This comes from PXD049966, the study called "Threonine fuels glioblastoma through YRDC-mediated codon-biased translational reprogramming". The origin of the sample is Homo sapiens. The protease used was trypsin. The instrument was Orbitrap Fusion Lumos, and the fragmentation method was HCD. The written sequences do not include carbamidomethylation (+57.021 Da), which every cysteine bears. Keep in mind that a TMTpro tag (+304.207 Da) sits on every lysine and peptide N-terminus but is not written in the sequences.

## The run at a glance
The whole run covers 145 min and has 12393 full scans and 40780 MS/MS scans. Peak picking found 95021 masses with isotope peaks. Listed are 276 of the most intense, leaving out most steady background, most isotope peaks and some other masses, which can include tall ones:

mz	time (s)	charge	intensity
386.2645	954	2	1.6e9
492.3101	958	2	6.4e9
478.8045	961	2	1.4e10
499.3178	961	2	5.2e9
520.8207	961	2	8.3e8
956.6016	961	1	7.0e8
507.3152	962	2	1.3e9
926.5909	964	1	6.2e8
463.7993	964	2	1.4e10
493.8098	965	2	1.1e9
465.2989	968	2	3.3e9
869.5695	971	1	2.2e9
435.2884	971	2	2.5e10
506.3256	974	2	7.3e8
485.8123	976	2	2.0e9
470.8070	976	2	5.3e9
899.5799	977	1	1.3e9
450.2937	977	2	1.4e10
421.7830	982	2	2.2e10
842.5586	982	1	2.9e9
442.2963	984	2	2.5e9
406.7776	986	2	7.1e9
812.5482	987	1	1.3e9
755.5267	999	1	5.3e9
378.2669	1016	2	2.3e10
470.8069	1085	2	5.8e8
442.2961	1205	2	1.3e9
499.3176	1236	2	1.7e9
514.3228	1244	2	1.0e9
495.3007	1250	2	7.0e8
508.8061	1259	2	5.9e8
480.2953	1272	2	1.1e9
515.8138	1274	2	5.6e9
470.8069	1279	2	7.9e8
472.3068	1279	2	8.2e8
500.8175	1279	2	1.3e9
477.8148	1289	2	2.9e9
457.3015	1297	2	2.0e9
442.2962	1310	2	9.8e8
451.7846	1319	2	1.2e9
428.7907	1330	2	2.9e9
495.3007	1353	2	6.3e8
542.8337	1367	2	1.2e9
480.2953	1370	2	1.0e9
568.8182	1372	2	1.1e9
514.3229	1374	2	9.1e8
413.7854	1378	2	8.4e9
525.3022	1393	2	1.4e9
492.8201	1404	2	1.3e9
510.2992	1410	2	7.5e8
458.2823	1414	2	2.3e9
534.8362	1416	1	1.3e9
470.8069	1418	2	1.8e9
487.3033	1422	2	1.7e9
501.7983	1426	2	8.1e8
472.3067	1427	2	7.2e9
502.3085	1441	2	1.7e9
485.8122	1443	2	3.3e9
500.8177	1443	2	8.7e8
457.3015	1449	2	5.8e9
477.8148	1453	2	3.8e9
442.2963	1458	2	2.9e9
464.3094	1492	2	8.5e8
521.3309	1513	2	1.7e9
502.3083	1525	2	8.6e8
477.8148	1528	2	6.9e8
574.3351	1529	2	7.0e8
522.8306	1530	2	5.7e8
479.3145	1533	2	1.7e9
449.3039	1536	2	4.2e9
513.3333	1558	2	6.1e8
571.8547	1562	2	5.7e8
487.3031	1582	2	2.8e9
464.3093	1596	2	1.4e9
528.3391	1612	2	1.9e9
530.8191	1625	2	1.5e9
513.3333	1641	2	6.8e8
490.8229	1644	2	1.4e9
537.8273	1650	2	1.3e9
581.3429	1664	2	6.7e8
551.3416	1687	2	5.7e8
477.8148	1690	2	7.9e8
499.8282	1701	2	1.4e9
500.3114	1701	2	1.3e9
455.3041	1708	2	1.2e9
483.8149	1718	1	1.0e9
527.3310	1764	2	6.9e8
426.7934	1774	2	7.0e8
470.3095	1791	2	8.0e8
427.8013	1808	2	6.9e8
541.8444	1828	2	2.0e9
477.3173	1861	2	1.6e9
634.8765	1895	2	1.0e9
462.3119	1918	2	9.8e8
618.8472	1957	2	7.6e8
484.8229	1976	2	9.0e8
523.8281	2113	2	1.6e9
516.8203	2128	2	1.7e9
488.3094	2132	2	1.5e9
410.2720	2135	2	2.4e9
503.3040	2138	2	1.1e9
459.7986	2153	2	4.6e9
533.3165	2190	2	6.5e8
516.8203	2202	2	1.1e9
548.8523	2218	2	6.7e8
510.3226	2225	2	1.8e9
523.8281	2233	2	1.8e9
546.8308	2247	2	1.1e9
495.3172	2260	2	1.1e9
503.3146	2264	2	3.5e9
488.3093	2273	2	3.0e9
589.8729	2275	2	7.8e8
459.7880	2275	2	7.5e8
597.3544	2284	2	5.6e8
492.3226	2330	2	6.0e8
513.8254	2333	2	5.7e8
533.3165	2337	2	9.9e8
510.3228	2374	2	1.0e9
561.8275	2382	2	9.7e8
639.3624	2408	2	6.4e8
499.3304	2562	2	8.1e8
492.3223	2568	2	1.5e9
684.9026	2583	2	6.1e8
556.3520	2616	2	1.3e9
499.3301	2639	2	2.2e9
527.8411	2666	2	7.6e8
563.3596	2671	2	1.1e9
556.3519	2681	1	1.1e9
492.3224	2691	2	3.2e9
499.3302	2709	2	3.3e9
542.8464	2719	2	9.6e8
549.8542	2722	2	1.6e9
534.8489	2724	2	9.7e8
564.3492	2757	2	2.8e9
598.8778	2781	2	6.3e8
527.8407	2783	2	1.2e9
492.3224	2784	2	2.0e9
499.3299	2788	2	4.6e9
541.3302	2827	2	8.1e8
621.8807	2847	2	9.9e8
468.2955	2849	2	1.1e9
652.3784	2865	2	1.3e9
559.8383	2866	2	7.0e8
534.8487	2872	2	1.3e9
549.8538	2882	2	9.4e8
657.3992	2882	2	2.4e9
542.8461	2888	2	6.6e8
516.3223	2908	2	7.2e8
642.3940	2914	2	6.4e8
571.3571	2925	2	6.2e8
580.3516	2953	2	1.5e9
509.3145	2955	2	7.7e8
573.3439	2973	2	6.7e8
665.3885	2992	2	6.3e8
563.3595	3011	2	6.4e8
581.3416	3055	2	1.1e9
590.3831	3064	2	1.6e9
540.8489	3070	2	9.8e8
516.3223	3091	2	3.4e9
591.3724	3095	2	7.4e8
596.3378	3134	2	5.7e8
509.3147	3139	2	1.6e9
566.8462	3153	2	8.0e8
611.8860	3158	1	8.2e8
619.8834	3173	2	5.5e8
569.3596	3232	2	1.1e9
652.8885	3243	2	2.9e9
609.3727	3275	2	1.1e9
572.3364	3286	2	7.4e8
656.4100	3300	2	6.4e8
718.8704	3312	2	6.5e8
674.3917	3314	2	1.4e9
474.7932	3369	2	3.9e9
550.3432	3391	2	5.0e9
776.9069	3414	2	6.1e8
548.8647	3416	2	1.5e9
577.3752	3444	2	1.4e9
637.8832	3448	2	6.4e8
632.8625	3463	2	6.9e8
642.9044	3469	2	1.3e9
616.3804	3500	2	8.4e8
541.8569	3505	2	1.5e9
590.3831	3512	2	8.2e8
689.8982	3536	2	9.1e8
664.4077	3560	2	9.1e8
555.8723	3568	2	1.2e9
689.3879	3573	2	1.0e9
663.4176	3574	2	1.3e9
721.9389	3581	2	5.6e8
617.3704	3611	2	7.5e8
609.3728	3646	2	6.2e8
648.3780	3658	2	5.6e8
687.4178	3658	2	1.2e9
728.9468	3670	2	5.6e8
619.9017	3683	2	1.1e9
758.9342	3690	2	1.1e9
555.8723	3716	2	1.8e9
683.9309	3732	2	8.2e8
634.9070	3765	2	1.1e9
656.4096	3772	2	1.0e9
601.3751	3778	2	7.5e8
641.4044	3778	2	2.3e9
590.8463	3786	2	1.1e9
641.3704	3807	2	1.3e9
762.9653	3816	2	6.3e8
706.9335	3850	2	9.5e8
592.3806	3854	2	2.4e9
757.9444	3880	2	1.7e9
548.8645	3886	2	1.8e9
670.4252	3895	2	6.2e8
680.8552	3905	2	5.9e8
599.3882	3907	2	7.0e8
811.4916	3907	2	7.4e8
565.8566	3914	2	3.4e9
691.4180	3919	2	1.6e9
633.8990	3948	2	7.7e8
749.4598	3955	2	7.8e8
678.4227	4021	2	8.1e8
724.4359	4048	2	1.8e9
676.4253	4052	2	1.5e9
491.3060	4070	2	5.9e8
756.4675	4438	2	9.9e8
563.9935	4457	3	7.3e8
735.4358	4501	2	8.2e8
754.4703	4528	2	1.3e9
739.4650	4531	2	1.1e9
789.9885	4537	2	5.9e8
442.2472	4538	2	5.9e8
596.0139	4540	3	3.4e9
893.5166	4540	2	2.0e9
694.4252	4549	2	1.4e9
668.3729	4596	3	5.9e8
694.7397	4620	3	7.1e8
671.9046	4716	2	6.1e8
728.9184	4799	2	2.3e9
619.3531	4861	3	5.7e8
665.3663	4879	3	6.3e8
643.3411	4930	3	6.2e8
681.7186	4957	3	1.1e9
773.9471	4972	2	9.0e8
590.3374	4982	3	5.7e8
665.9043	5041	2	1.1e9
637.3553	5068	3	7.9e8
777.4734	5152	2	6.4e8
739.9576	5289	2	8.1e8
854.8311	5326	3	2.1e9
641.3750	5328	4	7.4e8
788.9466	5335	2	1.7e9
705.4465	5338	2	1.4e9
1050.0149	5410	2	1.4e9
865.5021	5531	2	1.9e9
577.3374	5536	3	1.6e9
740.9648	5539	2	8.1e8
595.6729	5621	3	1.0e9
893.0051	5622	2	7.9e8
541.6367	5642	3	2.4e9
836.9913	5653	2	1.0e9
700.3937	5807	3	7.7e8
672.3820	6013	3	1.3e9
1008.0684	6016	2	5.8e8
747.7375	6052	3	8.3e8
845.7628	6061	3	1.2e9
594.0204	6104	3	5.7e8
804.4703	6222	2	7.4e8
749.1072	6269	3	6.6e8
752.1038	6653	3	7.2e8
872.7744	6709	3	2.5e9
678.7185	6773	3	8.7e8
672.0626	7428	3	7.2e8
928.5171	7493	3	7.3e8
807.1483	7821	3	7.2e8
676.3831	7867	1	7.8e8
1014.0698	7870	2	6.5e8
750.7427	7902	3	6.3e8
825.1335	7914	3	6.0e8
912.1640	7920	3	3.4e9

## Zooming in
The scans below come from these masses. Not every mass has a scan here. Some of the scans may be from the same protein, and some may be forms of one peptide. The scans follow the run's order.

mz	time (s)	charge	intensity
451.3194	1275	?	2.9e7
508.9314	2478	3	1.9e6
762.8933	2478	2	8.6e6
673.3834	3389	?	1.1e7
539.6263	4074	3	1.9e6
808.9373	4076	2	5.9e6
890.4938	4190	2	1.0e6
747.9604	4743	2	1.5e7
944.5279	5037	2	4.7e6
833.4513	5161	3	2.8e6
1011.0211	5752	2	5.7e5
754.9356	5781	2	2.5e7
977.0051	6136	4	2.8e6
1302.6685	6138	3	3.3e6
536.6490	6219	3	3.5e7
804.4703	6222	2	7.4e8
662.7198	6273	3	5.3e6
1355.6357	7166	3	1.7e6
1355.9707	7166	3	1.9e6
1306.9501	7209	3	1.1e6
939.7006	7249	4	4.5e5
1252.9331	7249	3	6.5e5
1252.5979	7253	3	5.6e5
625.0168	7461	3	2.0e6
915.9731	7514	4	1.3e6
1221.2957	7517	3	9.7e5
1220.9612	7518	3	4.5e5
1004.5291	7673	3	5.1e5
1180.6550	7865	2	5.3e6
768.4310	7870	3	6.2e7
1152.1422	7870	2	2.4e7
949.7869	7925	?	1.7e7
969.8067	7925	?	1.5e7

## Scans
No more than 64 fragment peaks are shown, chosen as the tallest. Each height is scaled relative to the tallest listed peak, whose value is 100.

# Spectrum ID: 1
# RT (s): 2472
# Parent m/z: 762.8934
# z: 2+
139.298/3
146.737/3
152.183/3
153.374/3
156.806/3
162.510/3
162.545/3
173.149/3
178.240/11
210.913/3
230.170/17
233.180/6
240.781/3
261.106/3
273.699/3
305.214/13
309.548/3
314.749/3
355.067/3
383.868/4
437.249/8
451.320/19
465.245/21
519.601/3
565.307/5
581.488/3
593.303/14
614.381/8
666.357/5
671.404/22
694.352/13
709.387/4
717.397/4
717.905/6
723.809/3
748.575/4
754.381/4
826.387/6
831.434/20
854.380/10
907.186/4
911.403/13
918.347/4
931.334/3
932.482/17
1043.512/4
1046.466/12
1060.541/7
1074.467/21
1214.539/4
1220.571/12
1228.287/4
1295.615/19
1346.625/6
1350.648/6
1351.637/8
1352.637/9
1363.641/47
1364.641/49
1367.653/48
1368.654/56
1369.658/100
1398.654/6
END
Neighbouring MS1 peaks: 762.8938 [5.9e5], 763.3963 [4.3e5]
Leading candidate: CQTCGYK
Estimated confidence: firm
Protein: Serine/threonine-protein kinase A-Raf (ARAF, P10398) (or a close relative)
Peak assignments: tag ion (305.214), a1 (437.249), y1 (451.320), b1 (465.245), a2 (565.307), b2 (593.303), y2 (614.381), a3 (666.357), y3 (671.404), b3 (694.352), precursor-NH3++ (754.381), a4 (826.387), y4 (831.434), b4 (854.380), b5 (911.403), y5 (932.482), y6-NH3 (1043.512), a6 (1046.466), y6 (1060.541), b6 (1074.467)

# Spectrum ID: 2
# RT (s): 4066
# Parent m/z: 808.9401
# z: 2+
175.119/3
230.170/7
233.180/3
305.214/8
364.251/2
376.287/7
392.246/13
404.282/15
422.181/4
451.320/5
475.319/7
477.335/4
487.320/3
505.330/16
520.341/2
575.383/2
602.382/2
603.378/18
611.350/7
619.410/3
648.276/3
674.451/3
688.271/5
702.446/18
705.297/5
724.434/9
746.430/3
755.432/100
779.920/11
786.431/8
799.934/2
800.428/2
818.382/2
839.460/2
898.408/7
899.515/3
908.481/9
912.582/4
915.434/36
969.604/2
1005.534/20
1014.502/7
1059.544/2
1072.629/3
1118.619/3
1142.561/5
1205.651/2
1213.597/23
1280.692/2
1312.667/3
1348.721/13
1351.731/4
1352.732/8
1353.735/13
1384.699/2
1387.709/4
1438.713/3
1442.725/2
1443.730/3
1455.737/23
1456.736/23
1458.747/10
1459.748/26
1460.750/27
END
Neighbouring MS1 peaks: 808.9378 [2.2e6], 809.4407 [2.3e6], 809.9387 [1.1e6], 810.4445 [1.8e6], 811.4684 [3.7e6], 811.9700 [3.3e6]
Leading candidate: VAQVPLGPECSR
Estimated confidence: firm
Protein: Glypican-1 (GPC1, P35052)
Peak assignments: y1 (175.119), tag ion (305.214), a1 (376.287), b1 (404.282), y3 (422.181), b2 (475.319), a3 (575.383), b3 (603.378), y5 (648.276), a4 (674.451), y6-NH3 (688.271), b4 (702.446), y6 (705.297), precursor-H2O++ (799.934), precursor-NH3++ (800.428), y7 (818.382), y8-NH3 (898.408), b6 (912.582), y8 (915.434), b7 (969.604), y9 (1014.502), y10 (1142.561), y11 (1213.597)

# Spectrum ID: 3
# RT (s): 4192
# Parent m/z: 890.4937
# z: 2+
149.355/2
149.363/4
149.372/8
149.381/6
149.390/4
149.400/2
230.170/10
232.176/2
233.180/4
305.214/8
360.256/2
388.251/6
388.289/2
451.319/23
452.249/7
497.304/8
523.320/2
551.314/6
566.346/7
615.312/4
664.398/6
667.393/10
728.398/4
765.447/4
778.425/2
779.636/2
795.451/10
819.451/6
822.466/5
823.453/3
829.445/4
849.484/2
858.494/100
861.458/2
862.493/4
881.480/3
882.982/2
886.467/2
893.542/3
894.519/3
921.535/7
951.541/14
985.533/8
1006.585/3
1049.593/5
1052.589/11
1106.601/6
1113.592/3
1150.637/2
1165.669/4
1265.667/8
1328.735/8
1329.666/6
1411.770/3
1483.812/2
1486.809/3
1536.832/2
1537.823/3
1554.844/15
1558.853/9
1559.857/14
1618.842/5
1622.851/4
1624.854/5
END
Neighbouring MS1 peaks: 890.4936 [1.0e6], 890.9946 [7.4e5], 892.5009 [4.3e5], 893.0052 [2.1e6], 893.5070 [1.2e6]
Leading candidate: M[Oxidation]YLTGVQTDK
Estimated confidence: firm
Protein: Integrin alpha-2 (ITGA2, P17301)
Peak assignments: tag ion (305.214), y1 (451.319), b1 (452.249), b2-CH4SO (551.314), y2 (566.346), b2 (615.312), b3-CH4SO (664.398), y3 (667.393), b3 (728.398), b4-CH4SO (765.447), y4-NH3 (778.425), y4 (795.451), b5-CH4SO (822.466), b4 (829.445), precursor-CH4SO++ (858.494), precursor-H2O++ (881.480), b5 (886.467), y5 (894.519), b6-CH4SO (921.535), y6 (951.541), b6 (985.533), b7-CH4SO (1049.593), y7 (1052.589), b7 (1113.592), b8-CH4SO (1150.637), y8 (1165.669), b9-CH4SO (1265.667), y9 (1328.735), b9 (1329.666)

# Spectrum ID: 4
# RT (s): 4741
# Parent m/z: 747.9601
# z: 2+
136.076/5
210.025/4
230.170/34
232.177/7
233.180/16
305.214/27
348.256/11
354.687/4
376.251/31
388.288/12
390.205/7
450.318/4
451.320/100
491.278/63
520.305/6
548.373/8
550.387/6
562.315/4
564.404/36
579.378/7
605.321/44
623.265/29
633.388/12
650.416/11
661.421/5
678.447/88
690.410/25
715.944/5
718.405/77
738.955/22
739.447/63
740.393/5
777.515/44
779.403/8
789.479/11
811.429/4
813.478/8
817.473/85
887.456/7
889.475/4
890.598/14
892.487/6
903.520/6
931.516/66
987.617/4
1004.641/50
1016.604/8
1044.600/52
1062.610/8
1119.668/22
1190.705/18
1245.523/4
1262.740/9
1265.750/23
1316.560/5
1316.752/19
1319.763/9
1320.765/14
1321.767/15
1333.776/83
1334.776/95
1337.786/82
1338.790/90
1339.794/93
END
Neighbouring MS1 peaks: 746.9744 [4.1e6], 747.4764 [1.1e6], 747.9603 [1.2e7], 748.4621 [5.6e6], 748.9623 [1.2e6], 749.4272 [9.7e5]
Leading candidate: ADNLVNLK
Estimated confidence: firm
Protein: Integrin alpha-2 (ITGA2, P17301)
Peak assignments: tag ion (305.214), a1 (348.256), b1 (376.251), y1 (451.320), b2 (491.278), y2 (564.404), b3 (605.321), y3-NH3 (661.421), y3 (678.447), a4 (690.410), b4 (718.405), precursor-H2O++ (738.955), precursor-NH3++ (739.447), y4 (777.515), a5 (789.479), b5 (817.473), y5 (890.598), a6 (903.520), b6 (931.516), y6-NH3 (987.617), y6 (1004.641), a7 (1016.604), b7 (1044.600), y7 (1119.668)

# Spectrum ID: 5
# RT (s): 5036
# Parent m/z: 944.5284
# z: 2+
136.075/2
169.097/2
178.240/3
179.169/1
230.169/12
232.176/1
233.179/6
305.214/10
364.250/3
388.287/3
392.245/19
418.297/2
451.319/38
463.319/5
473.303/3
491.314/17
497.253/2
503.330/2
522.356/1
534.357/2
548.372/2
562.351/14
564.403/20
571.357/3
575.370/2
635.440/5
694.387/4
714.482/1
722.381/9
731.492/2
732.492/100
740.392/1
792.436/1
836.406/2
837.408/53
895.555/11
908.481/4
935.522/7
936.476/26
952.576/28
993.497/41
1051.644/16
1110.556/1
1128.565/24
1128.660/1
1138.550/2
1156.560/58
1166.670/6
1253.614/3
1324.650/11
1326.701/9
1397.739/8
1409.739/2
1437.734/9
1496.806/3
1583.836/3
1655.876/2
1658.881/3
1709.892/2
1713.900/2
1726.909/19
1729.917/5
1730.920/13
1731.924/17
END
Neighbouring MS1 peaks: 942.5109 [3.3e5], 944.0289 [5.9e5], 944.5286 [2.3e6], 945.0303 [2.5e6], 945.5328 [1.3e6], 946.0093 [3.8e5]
Leading candidate: SVACDVGYPALK
Estimated confidence: firm
Protein: Integrin alpha-2 (ITGA2, P17301)
Peak assignments: Imm-Y (136.075), internal PA (169.097), tag ion (305.214), a1 (364.250), b1 (392.245), y1 (451.319), a2 (463.319), b2-H2O (473.303), b2 (491.314), a3 (534.357), b3 (562.351), y2 (564.403), y3 (635.440), a4 (694.387), y4-H2O (714.482), b4 (722.381), y4 (732.492), y11-NH3++ (740.392), b5 (837.408), y5 (895.555), a6 (908.481), precursor-H2O++ (935.522), b6 (936.476), y6 (952.576), b7 (993.497), y7 (1051.644), a8 (1128.565), b8-H2O (1138.550), b8 (1156.560), y8 (1166.670), b9 (1253.614), b10 (1324.650), y9 (1326.701), y10 (1397.739), a11 (1409.739), b11 (1437.734), y11 (1496.806)

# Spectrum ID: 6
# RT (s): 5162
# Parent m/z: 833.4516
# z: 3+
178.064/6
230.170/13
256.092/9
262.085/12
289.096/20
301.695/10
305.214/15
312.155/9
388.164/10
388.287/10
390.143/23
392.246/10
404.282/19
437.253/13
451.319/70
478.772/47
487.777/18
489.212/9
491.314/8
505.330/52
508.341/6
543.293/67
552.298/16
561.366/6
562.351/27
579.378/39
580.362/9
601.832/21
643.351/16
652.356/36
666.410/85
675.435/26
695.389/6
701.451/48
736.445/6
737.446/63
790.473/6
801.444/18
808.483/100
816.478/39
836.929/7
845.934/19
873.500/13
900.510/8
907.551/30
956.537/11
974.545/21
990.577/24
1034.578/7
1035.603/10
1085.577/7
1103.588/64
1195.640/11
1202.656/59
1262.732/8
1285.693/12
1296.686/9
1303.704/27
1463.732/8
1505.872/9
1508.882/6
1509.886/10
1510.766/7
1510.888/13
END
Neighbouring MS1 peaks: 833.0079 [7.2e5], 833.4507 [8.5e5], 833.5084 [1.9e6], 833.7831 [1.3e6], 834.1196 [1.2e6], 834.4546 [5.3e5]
Leading candidate: SLPVDGTEVTCQVAASQK
Estimated confidence: firm
Protein: Integrin alpha-2 (ITGA2, P17301)
Peak assignments: internal TC (262.085), internal CQ (289.096), tag ion (305.214), internal PVD (312.155), internal CQV (388.164), internal TCQ (390.143), b1 (392.246), y1 (451.319), internal VTCQ (489.212), b2 (505.330), y2-H2O (561.366), y2-NH3 (562.351), y2 (579.378), y3 (666.410), b4 (701.451), y4 (737.446), y5-H2O (790.473), y5 (808.483), b5 (816.478), b6 (873.500), y6 (907.551), b7-H2O (956.537), b7 (974.545), y7 (1035.603), b8-H2O (1085.577), b8 (1103.588), y8 (1195.640), b9 (1202.656), b10-H2O (1285.693), y9 (1296.686), b10 (1303.704), b11 (1463.732)

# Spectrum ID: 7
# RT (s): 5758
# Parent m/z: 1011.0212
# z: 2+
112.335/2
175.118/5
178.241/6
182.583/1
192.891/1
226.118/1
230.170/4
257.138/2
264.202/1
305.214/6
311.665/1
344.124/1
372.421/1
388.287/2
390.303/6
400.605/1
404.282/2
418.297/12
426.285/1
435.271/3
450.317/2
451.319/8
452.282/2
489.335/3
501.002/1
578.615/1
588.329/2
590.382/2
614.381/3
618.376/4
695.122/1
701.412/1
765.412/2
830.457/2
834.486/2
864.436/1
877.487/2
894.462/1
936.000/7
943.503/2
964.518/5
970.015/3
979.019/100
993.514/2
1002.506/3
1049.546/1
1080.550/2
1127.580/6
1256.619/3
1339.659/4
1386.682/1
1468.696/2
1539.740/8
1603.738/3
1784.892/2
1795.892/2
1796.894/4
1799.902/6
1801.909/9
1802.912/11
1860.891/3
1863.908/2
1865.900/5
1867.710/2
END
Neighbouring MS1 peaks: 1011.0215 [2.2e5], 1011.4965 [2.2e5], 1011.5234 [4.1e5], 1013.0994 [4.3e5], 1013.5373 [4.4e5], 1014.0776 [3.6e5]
Leading candidate: IAEM[Oxidation]EYSGANSIFLR
Estimated confidence: firm
Protein: Bystin (BYSL, Q13895)
Peak assignments: y1 (175.118), tag ion (305.214), a1 (390.303), b1 (418.297), y3 (435.271), b2 (489.335), a3 (590.382), b3 (618.376), b4-CH4SO (701.412), b4 (765.412), b5-CH4SO (830.457), y8 (877.487), b5 (894.462), y9 (964.518), precursor-CH4SO++ (979.019), b6-CH4SO (993.514), precursor-NH3++ (1002.506), b7-CH4SO (1080.550), y10 (1127.580), y11 (1256.619), y12-CH4SO (1339.659), y13-CH4SO (1468.696), y14-CH4SO (1539.740), y14 (1603.738)

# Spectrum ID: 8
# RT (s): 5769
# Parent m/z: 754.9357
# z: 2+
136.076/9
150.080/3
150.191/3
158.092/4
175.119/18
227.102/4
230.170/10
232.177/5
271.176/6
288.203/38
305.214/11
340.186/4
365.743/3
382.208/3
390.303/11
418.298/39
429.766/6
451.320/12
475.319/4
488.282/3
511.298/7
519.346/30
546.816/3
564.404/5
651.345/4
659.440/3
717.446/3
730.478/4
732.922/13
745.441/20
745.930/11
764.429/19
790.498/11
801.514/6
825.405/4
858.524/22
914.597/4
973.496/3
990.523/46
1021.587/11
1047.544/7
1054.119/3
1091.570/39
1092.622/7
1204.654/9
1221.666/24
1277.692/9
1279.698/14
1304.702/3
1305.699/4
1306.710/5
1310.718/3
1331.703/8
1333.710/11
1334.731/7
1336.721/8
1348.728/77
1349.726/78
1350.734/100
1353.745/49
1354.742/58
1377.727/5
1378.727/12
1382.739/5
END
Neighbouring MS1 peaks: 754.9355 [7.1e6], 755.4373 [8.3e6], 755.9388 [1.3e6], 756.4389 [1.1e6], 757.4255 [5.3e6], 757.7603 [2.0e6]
Leading candidate: LTPELYAELR
Estimated confidence: firm
Protein: Creatine kinase B-type (CKB, P12277)
Peak assignments: Imm-Y (136.076), y1-NH3 (158.092), y1 (175.119), y2-NH3 (271.176), y2 (288.203), tag ion (305.214), internal PEL (340.186), a1 (390.303), b1 (418.298), y4 (488.282), b2 (519.346), y5 (651.345), a4 (717.446), b4 (745.441), precursor-H2O++ (745.930), y6 (764.429), b5 (858.524), y8-NH3 (973.496), y8 (990.523), b6 (1021.587), y9 (1091.570), b7 (1092.622), b8 (1221.666)

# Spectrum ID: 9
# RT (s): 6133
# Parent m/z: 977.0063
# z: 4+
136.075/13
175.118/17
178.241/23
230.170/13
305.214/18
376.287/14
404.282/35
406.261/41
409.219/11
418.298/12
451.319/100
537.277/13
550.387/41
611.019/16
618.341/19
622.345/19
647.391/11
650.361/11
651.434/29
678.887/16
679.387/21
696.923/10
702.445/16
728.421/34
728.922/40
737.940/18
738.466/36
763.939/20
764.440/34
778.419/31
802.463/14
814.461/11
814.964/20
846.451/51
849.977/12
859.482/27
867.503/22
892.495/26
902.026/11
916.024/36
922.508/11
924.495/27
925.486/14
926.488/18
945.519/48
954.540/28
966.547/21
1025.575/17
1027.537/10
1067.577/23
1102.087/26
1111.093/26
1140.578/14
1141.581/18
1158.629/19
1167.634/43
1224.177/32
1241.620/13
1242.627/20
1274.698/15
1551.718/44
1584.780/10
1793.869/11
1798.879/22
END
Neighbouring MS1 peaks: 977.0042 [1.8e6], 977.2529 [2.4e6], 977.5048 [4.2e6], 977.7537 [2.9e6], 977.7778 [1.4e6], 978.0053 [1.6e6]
Leading candidate: TKEEM[Oxidation]IVATSQTSQYGGDLTNTFGAIQYAR
Estimated confidence: good
Protein: Integrin alpha-2 (ITGA2, P17301)
Peak assignments: Imm-Y (136.075), y1 (175.118), tag ion (305.214), b1 (406.261), y3 (409.219), y4 (537.277), b5++ (622.345), y5 (650.361), b6++ (678.887), b6++ M+1 (679.387), b7++ (728.421), b7++ M+1 (728.922), b8++ (763.939), b8++ M+1 (764.440), y7 (778.419), b9++ (814.461), b9++ M+1 (814.964), y8 (925.486), y10 (1140.578), y10 M+1 (1141.581), y11 (1241.620)

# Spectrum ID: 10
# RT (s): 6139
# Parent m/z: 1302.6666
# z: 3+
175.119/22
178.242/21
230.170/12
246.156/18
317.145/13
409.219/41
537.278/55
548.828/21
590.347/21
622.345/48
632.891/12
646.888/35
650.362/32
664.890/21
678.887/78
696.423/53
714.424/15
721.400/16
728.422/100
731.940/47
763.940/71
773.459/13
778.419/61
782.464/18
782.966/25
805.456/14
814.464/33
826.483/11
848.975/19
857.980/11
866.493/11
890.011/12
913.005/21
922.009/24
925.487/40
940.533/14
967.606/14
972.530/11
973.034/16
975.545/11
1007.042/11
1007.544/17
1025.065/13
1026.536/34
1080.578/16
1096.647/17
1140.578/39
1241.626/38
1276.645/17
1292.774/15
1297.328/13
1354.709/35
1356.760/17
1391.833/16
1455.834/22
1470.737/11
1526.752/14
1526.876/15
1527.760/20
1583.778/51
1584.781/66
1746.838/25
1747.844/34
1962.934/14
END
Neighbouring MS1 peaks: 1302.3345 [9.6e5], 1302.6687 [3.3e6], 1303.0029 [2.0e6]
Leading candidate: TKEEM[Oxidation]IVATSQTSQYGGDLTNTFGAIQYAR isolated at M+1
Estimated confidence: tentative
Next best: TKEEM[Oxidation]IVATSQTSQ[Deamidated]YGGDLTNTFGAIQYAR - speculative
Protein: Integrin alpha-2 (ITGA2, P17301)
Peak assignments (best match): y1 (175.119), y2 (246.156), internal TSQ (317.145), y3 (409.219), y4 (537.278), b4++ (548.828), b5++ (622.345), y5 (650.362), b6++ (678.887), y6 (721.400), b7++ (728.422), b8++ (763.940), y7 (778.419), b9-H2O++ (805.456), b9++ (814.464), b10-H2O++ (848.975), b10++ (857.980), b11-H2O++ (913.005), b11++ (922.009), y8 (925.487), b3 (967.606), b12++ (972.530), b12++ M+1 (973.034), b13-H2O++ (1007.042), b13-NH3++ (1007.544), y9 (1026.536), b4 (1096.647), y10 (1140.578), y11 (1241.626), b6-CH4SO (1292.774), y12 (1354.709), b6 (1356.760), b7-CH4SO (1391.833), b7 (1455.834), y14 (1526.752), b8 (1526.876), y14 M+1 (1527.760), y15 (1583.778), y15 M+1 (1584.781), y16 (1746.838), y16 M+1 (1747.844)

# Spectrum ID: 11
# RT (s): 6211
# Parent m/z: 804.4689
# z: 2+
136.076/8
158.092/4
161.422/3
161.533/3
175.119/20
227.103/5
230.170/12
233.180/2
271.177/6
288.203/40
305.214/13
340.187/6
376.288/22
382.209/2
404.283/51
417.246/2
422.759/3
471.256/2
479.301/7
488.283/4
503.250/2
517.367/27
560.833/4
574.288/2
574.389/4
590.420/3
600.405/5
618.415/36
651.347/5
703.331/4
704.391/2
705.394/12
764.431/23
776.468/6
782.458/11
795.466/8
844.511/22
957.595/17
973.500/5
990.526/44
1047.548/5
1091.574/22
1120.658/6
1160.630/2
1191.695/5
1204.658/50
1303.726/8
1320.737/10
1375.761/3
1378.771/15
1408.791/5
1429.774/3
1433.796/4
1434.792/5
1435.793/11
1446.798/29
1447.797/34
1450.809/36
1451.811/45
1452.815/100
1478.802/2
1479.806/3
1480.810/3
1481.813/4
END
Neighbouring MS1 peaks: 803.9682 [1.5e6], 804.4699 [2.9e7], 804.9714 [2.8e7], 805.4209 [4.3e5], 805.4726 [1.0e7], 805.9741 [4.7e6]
Against scan 8, this peptide measures about 99.07 Da heavier. Shared peaks include scan 8's y1, y2, y4, y5, y6, y8 and y9. Shifted by that mass: that scan's b1 to 517.367 (b2 here), b2 to 618.415 (b3 here), b4 to 844.511 (b5 here), b5 to 957.595 (b6 here), b6 to 1120.658 (b7 here).
Leading candidate: VLTPELYAELR
Estimated confidence: firm
Protein: Creatine kinase B-type (CKB, P12277)
Peak assignments: Imm-Y (136.076), y1-NH3 (158.092), y1 (175.119), internal PE (227.103), y2-NH3 (271.177), y2 (288.203), tag ion (305.214), internal PEL (340.187), a1 (376.288), b1 (404.283), y3 (417.246), y4-NH3 (471.256), y4 (488.283), internal PELY (503.250), b2 (517.367), internal PELYA (574.288), a3 (590.420), b3-H2O (600.405), b3 (618.415), y5 (651.347), internal PELYAE (703.331), y6 (764.431), precursor-H2O++ (795.466), b5 (844.511), b6 (957.595), y8-NH3 (973.500), y8 (990.526), y9 (1091.574), b7 (1120.658), b8 (1191.695), y10 (1204.658), b9 (1320.737)

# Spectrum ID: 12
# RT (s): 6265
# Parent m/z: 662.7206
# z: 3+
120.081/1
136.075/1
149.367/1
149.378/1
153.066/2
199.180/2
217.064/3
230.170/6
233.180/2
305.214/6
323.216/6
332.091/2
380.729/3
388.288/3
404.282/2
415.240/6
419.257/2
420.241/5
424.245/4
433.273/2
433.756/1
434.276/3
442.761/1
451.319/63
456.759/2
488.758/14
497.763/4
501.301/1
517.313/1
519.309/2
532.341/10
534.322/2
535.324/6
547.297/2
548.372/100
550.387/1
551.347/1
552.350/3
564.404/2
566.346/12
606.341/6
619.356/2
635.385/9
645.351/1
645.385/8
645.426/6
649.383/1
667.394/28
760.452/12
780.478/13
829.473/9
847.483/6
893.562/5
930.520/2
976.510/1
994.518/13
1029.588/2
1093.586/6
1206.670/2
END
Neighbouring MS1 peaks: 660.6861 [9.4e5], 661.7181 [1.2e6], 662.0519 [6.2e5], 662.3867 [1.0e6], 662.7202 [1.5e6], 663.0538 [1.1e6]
Leading candidate: NLLDSM[Oxidation]VLITDK
Estimated confidence: firm
Protein: Glypican-1 (GPC1, P35052)
Peak assignments: tag ion (305.214), b1 (419.257), y1 (451.319), b2 (532.341), y2 (566.346), b3 (645.426), y3-H2O (649.383), y3 (667.394), b4 (760.452), y4 (780.478), b5-H2O (829.473), b5 (847.483), y5 (893.562), b6-CH4SO (930.520), b6-H2O (976.510), b6 (994.518), b7-CH4SO (1029.588), b7 (1093.586), b8 (1206.670)

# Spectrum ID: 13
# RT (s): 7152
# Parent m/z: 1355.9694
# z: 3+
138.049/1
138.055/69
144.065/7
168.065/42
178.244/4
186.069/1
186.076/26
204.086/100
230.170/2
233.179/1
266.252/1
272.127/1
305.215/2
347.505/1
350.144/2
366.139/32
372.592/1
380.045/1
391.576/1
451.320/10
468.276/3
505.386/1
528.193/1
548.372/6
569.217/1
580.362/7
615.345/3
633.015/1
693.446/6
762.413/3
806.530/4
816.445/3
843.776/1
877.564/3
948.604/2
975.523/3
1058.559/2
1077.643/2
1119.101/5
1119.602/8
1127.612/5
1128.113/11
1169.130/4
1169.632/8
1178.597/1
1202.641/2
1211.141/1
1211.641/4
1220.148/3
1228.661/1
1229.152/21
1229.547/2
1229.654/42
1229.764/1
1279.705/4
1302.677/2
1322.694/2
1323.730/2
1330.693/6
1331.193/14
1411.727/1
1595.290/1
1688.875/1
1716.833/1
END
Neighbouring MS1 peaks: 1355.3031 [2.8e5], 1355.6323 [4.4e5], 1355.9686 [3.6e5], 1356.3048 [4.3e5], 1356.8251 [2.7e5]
Leading candidate: YFFNVSDEAALLEK, glycosylated (about 1810 Da of glycan, composition uncertain), taking the precursor as the M+2 isotope peak
Estimated confidence: good
Protein: Integrin alpha-2 (ITGA2, P17301)
Peak assignments: HexNAc fragment (138.055), HexNAc fragment (144.065), HexNAc-2H2O (168.065), HexNAc-H2O (186.076), HexNAc (204.086), tag ion (305.215), HexHexNAc (366.139), y1 (451.320), b1 (468.276), Hex2HexNAc (528.193), y2 (580.362), b2 (615.345), y3 (693.446), b3 (762.413), y4 (806.530), y5 (877.564), y6 (948.604), b5 (975.523), y7 (1077.643), Y0++ (1127.612), Y0++ M+1 (1128.113), Y1++ (1229.152), Y1++ M+1 (1229.654), y9 (1279.705), Y2++ (1330.693), Y2++ M+1 (1331.193), Y3++ (1411.727)

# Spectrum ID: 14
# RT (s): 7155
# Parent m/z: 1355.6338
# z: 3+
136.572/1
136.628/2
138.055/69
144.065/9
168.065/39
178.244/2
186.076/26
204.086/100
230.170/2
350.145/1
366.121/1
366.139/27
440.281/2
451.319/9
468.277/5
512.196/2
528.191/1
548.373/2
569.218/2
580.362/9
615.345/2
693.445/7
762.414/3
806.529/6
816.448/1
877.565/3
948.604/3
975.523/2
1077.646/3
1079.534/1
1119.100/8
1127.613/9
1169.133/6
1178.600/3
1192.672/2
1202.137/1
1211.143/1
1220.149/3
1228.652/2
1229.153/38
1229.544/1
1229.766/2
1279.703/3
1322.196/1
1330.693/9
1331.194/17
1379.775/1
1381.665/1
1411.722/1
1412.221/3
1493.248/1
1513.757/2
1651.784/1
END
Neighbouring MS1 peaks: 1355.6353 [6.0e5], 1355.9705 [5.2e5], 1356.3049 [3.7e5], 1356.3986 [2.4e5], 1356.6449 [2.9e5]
Leading candidate: YFFN[Glycan:HexNAc5Hex4Fuc1]VSDEAALLEK isolated at M+1
Estimated confidence: good
Protein: Integrin alpha-2 (ITGA2, P17301)
Peak assignments: HexNAc fragment (138.055), HexNAc fragment (144.065), HexNAc-2H2O (168.065), HexNAc-H2O (186.076), HexNAc (204.086), HexHexNAc (366.139), a1 (440.281), y1 (451.319), b1 (468.277), HexHexNAcFuc (512.196), Hex2HexNAc (528.191), y2 (580.362), b2 (615.345), y3 (693.445), b3 (762.414), y4 (806.529), y5 (877.565), y6 (948.604), b5 (975.523), y7 (1077.646), Y0++ (1127.613), y8 (1192.672), Y1++ (1229.153), y9 (1279.703), Y2++ (1330.693), Y2++ M+1 (1331.194), Y3++ (1411.722), Y3++ M+1 (1412.221)

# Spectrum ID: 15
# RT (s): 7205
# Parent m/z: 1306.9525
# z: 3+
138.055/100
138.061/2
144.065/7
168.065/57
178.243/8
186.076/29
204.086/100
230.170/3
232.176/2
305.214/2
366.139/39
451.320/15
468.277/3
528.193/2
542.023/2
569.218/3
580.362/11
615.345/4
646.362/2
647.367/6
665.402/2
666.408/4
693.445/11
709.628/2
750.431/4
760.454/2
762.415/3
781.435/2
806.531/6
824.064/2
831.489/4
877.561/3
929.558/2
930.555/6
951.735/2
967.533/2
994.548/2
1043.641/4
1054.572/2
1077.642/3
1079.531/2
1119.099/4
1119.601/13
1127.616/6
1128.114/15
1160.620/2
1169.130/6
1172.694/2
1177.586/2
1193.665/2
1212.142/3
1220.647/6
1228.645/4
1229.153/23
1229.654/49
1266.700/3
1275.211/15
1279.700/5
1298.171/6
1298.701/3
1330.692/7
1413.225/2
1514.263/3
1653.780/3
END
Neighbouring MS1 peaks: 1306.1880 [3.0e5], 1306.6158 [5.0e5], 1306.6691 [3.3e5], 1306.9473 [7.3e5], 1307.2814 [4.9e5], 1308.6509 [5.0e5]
Leading candidate: YFFN[Glycan:HexNAc5Hex4]VSDEAALLEK isolated at M+1
Estimated confidence: good
Protein: Integrin alpha-2 (ITGA2, P17301)
Peak assignments: HexNAc fragment (138.055), HexNAc fragment (144.065), HexNAc-2H2O (168.065), HexNAc-H2O (186.076), HexNAc (204.086), tag ion (305.214), HexHexNAc (366.139), y1 (451.320), b1 (468.277), Hex2HexNAc (528.193), y2 (580.362), b2 (615.345), y3 (693.445), b3 (762.415), y4 (806.531), y5 (877.561), y7 (1077.642), Y0++ (1127.616), Y0++ M+1 (1128.114), b7 (1177.586), Y1++ (1229.153), Y1++ M+1 (1229.654), y9 (1279.700), Y2++ (1330.692)

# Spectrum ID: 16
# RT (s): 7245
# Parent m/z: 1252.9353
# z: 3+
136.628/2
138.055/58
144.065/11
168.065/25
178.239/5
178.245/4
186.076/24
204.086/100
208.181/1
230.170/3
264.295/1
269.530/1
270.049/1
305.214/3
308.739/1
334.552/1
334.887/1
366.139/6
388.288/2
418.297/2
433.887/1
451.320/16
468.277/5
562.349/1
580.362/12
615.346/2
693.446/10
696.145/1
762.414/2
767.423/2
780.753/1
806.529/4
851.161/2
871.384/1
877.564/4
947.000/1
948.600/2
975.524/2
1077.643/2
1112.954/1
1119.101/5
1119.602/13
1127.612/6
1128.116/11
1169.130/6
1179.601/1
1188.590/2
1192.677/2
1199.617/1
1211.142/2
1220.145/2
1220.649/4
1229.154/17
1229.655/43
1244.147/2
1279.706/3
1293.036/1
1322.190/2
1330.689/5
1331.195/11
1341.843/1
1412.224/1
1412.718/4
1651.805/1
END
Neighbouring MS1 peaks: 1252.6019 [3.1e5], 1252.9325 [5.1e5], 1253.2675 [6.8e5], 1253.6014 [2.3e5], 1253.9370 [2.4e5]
Leading candidate: YFFN[Glycan:HexNAc5Hex3]VSDEAALLEK isolated at M+1
Estimated confidence: good
Protein: Integrin alpha-2 (ITGA2, P17301)
Peak assignments: HexNAc fragment (138.055), HexNAc fragment (144.065), HexNAc-2H2O (168.065), HexNAc-H2O (186.076), HexNAc (204.086), tag ion (305.214), HexHexNAc (366.139), y1 (451.320), b1 (468.277), y2-H2O (562.349), y2 (580.362), b2 (615.346), y3 (693.446), b3 (762.414), y4 (806.529), y5 (877.564), y6 (948.600), b5 (975.524), y7 (1077.643), Y0++ (1127.612), Y0++ M+1 (1128.116), y8 (1192.677), Y1++ (1229.154), Y1++ M+1 (1229.655), y9 (1279.706), Y2++ (1330.689), Y2++ M+1 (1331.195)

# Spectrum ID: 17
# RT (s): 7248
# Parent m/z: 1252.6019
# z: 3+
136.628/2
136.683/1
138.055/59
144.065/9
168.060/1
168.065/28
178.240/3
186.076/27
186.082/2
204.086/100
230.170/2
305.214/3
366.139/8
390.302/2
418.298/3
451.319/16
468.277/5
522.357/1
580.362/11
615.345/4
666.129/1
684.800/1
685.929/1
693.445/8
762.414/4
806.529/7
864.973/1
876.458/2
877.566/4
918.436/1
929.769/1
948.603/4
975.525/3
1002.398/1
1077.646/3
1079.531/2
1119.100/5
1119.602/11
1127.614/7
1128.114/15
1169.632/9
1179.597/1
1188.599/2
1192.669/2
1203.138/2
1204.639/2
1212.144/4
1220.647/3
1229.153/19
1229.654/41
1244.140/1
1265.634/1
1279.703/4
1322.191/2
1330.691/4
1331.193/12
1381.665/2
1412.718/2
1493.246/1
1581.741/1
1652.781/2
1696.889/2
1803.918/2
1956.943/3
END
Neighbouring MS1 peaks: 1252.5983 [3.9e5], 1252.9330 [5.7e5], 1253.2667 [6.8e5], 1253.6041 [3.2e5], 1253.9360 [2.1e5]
Leading candidate: YFFN[Glycan:HexNAc5Hex3]VSDEAALLEK
Estimated confidence: good
Protein: Integrin alpha-2 (ITGA2, P17301)
Peak assignments: HexNAc fragment (138.055), HexNAc fragment (144.065), HexNAc-2H2O (168.065), HexNAc-H2O (186.076), HexNAc (204.086), tag ion (305.214), HexHexNAc (366.139), y1 (451.319), b1 (468.277), y2 (580.362), b2 (615.345), y3 (693.445), b3 (762.414), y4 (806.529), b4 (876.458), y5 (877.566), y6 (948.603), b5 (975.525), y7 (1077.646), Y0++ (1127.614), Y0++ M+1 (1128.114), y8 (1192.669), Y1++ (1229.153), Y1++ M+1 (1229.654), y9 (1279.703), Y2++ (1330.691), b13 (1803.918)

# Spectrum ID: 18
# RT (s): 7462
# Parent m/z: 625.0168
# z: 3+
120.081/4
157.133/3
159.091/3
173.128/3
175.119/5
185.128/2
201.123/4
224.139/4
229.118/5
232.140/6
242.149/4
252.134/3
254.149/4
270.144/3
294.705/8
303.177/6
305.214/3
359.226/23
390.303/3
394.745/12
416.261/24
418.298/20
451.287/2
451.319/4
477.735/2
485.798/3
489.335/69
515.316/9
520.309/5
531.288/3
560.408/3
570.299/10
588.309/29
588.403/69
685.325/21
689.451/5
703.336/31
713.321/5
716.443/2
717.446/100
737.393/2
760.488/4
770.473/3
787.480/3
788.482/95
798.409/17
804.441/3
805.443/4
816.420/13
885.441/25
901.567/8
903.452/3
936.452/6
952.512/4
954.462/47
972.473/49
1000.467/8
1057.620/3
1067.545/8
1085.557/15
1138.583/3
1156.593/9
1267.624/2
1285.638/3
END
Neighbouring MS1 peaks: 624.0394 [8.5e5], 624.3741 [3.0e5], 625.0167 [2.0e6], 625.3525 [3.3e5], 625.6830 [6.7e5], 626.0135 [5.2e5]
Leading candidate: LAVEALS[Dehydrated]SLDGDLAGR
Estimated confidence: fair
Next best: LAVEALSS[Dehydrated]LDGDLAGR - speculative
Protein: Creatine kinase B-type (CKB, P12277)
Peak assignments (best match): internal AL-CO (157.133), internal SL-CO (173.128), y1 (175.119), internal AL (185.128), internal SL (201.123), internal VE (229.118), y2 (232.140), internal LAG (242.149), internal LS[Dehydrated]S-H2O (252.134), internal ALS[Dehydrated] (254.149), internal LS[Dehydrated]S (270.144), y3 (303.177), tag ion (305.214), a1 (390.303), y4 (416.261), b1 (418.298), y10-H2O++ (477.735), b2 (489.335), y5 (531.288), a3 (560.408), y6-H2O (570.299), y6 (588.309), b3 (588.403), y7-H2O (685.325), a4 (689.451), y7 (703.336), b4 (717.446), a5 (760.488), b5-H2O (770.473), b5 (788.482), y8-H2O (798.409), y8 (816.420), y9-H2O (885.441), b6 (901.567), y9 (903.452), y10-H2O (954.462), y10 (972.473), b8 (1057.620), y11-H2O (1067.545), y11 (1085.557), y12-H2O (1138.583), y12 (1156.593), y13-H2O (1267.624), y13 (1285.638)

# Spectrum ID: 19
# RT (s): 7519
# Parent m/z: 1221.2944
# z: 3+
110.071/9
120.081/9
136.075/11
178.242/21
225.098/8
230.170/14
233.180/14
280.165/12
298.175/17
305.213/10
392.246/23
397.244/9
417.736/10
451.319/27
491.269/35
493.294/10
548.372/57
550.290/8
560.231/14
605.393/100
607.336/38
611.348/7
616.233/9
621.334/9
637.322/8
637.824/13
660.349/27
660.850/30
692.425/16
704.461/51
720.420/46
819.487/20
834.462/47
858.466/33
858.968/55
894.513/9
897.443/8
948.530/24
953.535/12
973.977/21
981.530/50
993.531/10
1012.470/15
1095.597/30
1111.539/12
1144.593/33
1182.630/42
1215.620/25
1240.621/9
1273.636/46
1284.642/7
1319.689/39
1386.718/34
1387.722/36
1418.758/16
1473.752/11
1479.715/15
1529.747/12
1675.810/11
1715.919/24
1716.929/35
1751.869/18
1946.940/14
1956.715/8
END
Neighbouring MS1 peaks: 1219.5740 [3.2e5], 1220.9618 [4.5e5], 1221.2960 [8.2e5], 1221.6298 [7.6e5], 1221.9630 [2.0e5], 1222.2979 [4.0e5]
Leading candidate: STNINFYEISSDGNVPSIVHSFEDVGPK isolated at M+1
Estimated confidence: firm
Protein: Integrin alpha-2 (ITGA2, P17301)
Peak assignments: Imm-H (110.071), Imm-F (120.081), Imm-Y (136.075), internal HS (225.098), internal PSI-H2O (280.165), internal PSI (298.175), tag ion (305.213), b1 (392.246), internal VPSI (397.244), y1 (451.319), b2 (493.294), y2 (548.372), y3 (605.393), b3 (607.336), internal PSIVHS (621.334), y9++ (660.349), y9++ M+1 (660.850), a4 (692.425), y4 (704.461), b4 (720.420), y5 (819.487), b5 (834.462), y13++ (858.466), y13++ M+1 (858.968), y6 (948.530), a6 (953.535), b6 (981.530), y16++ (993.531), y7 (1095.597), b7 (1144.593), y8 (1182.630), b8 (1273.636), y9 (1319.689), b9 (1386.718), b9 M+1 (1387.722), y10 (1418.758), b10 (1473.752), b12 (1675.810), y13 (1715.919), y13 M+1 (1716.929)

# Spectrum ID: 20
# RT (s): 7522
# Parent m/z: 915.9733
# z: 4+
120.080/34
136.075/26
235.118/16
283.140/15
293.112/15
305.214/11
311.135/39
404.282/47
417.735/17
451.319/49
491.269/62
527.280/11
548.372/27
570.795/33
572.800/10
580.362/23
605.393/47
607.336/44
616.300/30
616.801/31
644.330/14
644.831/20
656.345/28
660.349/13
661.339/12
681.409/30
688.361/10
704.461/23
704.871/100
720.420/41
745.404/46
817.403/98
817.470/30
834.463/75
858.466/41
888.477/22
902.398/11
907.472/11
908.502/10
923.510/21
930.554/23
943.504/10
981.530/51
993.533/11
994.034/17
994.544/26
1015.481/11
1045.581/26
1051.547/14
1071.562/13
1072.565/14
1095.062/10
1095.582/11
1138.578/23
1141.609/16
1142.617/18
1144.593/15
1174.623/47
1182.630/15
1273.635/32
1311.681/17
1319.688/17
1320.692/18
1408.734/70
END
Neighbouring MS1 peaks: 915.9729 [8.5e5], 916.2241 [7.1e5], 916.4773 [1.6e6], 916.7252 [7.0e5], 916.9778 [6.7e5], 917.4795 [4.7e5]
Leading candidate: STNINFYEISSDGNVPSIVHSFEDVGPK
Estimated confidence: firm
Protein: Integrin alpha-2 (ITGA2, P17301)
Peak assignments: Imm-F (120.080), Imm-Y (136.075), tag ion (305.214), y1 (451.319), y2 (548.372), y3 (605.393), b3 (607.336), y9++ (660.349), y4 (704.461), b4 (720.420), b5 (834.463), y13++ (858.466), b6 (981.530), y16++ (993.533), y16++ M+1 (994.034), b7 (1144.593), y8 (1182.630), b8 (1273.635), y9 (1319.688), y9 M+1 (1320.692)
Further peaks fit a co-eluting peptide: VPEDPTQCFLLFANQTEK/3 at m/z 915.82, with y2 (580.362), y3 (681.409), b4 (745.404), y5 (923.510), b6 (943.504), y6 (994.544), b7 (1071.562), y7 (1141.609)

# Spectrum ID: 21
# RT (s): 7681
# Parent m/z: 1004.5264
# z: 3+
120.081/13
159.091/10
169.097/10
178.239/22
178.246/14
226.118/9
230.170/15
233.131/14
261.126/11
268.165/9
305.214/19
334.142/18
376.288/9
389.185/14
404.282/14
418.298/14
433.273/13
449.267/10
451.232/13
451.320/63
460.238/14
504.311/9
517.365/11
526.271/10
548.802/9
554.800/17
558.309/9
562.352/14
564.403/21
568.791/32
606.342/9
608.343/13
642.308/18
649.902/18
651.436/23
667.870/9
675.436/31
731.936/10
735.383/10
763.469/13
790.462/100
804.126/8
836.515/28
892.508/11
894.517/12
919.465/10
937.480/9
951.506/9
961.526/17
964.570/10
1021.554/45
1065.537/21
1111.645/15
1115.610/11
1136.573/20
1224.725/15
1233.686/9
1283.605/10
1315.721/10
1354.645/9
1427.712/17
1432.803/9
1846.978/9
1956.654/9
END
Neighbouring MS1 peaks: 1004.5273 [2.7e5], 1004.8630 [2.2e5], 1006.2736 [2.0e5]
Leading candidate: unassigned

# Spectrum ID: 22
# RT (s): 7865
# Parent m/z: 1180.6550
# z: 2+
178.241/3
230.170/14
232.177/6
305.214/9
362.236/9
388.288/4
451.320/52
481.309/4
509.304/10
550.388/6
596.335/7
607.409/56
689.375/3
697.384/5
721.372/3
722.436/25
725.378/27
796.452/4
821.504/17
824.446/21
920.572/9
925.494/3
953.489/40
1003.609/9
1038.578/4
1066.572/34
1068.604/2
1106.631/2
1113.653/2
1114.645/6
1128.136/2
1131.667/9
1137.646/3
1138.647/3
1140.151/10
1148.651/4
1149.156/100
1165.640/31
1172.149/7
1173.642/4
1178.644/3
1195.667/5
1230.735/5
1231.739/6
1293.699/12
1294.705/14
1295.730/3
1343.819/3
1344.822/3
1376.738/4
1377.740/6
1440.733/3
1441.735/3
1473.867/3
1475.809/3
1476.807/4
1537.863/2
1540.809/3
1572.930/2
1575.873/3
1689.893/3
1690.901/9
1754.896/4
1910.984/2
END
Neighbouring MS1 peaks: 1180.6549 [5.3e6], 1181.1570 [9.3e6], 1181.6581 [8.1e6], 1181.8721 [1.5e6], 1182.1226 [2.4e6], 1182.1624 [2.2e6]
Leading candidate: GFSEVELVQM[Oxidation]VVDGVK
Estimated confidence: firm
Protein: Creatine kinase B-type (CKB, P12277)
Peak assignments: tag ion (305.214), b1 (362.236), y1 (451.320), a2 (481.309), b2 (509.304), y2 (550.388), b3 (596.335), y3 (607.409), a4 (697.384), y4 (722.436), b4 (725.378), a5 (796.452), y5 (821.504), b5 (824.446), y6 (920.572), a6 (925.494), b6 (953.489), y7-CH4SO (1003.609), a7 (1038.578), b7 (1066.572), y8-CH4SO (1131.667), a8 (1137.646), a8 M+1 (1138.647), precursor-CH4SO++ (1148.651), b8 (1165.640), precursor-NH3++ (1172.149), y8-NH3 (1178.644), y8 (1195.667), y9-CH4SO (1230.735), y9-CH4SO M+1 (1231.739), b9 (1293.699), b9 M+1 (1294.705), y10-CH4SO (1343.819), y10-CH4SO M+1 (1344.822), b10-CH4SO (1376.738), b10-CH4SO M+1 (1377.740), b10 (1440.733), b10 M+1 (1441.735), b11-CH4SO (1475.809), b11-CH4SO M+1 (1476.807), b13-CH4SO (1689.893)

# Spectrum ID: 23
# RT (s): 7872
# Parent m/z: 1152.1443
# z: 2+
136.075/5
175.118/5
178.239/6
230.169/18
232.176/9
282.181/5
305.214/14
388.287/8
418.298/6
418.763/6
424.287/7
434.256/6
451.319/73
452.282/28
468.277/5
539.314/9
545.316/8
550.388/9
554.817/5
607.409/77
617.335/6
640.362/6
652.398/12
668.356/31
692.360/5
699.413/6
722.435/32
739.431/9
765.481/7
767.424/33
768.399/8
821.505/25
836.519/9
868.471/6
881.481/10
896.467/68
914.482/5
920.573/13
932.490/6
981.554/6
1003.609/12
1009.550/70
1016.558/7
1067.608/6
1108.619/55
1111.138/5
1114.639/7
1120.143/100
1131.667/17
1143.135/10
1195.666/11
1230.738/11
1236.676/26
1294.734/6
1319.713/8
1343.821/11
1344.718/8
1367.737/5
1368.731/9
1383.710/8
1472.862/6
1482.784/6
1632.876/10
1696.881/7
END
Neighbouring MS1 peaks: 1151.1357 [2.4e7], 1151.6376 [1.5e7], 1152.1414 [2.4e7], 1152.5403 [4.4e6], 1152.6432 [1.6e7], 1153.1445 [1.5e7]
Relative to scan 22, the neutral mass is about 57.02 Da lighter. Recurring here: scan 22's y1, y2, y3, y4, y5, y6 and y8. Moved by the same mass: that scan's b2 to 452.282 (b1 here), b3 to 539.314 (b2 here), b4 to 668.356 (b3 here), b5 to 767.424 (b4 here), b6 to 896.467 (b5 here).
Leading candidate: FSEVELVQM[Oxidation]VVDGVK
Estimated confidence: firm
Protein: Creatine kinase B-type (CKB, P12277)
Peak assignments: tag ion (305.214), a1 (424.287), y1 (451.319), b1 (452.282), b2 (539.314), y2 (550.388), y3 (607.409), a3 (640.362), b3 (668.356), y4 (722.435), a4 (739.431), b4 (767.424), y5 (821.505), a5 (868.471), b5 (896.467), y6 (920.573), a6 (981.554), y7-CH4SO (1003.609), b6 (1009.550), y7 (1067.608), b7 (1108.619), precursor-CH4SO++ (1120.143), y8-CH4SO (1131.667), precursor-H2O++ (1143.135), y8 (1195.666), y9-CH4SO (1230.738), b8 (1236.676), y9 (1294.734), b9-CH4SO (1319.713), y10-CH4SO (1343.821), b9 (1383.710), y11-CH4SO (1472.862), b10 (1482.784), b12-CH4SO (1632.876), b12 (1696.881)

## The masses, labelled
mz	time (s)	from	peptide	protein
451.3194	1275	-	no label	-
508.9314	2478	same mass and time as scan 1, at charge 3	CQTCGYK	ARAF (or a close relative)
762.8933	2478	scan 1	CQTCGYK	ARAF (or a close relative)
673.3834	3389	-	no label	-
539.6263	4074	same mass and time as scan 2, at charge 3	VAQVPLGPECSR	GPC1
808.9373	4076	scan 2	VAQVPLGPECSR	GPC1
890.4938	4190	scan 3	M[Oxidation]YLTGVQTDK	ITGA2
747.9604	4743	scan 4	ADNLVNLK	ITGA2
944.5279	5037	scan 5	SVACDVGYPALK	ITGA2
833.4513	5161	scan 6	SLPVDGTEVTCQVAASQK	ITGA2
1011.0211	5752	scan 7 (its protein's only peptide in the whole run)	IAEM[Oxidation]EYSGANSIFLR	BYSL (rests on one peptide)
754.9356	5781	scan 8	LTPELYAELR	CKB
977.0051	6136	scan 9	TKEEM[Oxidation]IVATSQTSQYGGDLTNTFGAIQYAR	ITGA2
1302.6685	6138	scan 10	TKEEM[Oxidation]IVATSQTSQYGGDLTNTFGAIQYAR isolated at M+1 (uncertain)	ITGA2
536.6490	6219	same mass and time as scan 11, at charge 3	VLTPELYAELR	CKB
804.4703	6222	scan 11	VLTPELYAELR	CKB
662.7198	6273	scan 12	NLLDSM[Oxidation]VLITDK	GPC1
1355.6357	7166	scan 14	YFFN[Glycan:HexNAc5Hex4Fuc1]VSDEAALLEK isolated at M+1	ITGA2
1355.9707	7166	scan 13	YFFNVSDEAALLEK with an N-glycan of about 1810 Da, composition not settled, taking the precursor as the M+2 isotope peak	ITGA2
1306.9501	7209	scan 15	YFFN[Glycan:HexNAc5Hex4]VSDEAALLEK isolated at M+1	ITGA2
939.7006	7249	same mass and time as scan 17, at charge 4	YFFN[Glycan:HexNAc5Hex3]VSDEAALLEK	ITGA2
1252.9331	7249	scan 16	YFFN[Glycan:HexNAc5Hex3]VSDEAALLEK isolated at M+1	ITGA2
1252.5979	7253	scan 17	YFFN[Glycan:HexNAc5Hex3]VSDEAALLEK	ITGA2
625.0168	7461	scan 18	LAVEALS[Dehydrated]SLDGDLAGR (site uncertain)	CKB
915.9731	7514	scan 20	STNINFYEISSDGNVPSIVHSFEDVGPK	ITGA2
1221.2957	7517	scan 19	STNINFYEISSDGNVPSIVHSFEDVGPK isolated at M+1	ITGA2
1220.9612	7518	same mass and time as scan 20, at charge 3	STNINFYEISSDGNVPSIVHSFEDVGPK	ITGA2
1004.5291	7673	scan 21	no label	-
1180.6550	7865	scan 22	GFSEVELVQM[Oxidation]VVDGVK	CKB
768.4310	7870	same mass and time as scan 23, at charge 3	FSEVELVQM[Oxidation]VVDGVK	CKB
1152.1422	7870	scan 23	FSEVELVQM[Oxidation]VVDGVK	CKB
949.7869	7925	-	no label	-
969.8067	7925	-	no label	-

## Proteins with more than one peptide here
- Scans 2 and 12: 2 peptides of Glypican-1 (GPC1, P35052). These scans cover residues 237-248 and 292-303 of its 558 residues.
- Scans 3, 4, 5, 6, 9, 10, 13, 14, 15, 16, 17, 19 and 20: 7 peptides of Integrin alpha-2 (ITGA2, P17301). These scans cover residues 231-260, 340-353, 855-884, 922-929, 943-970 and 1004-1013 of its 1181 residues.
- Scans 8, 11, 18, 22 and 23: 5 peptides of Creatine kinase B-type (CKB, P12277). These scans cover residues 33-43, 157-172 and 343-358 of its 381 residues.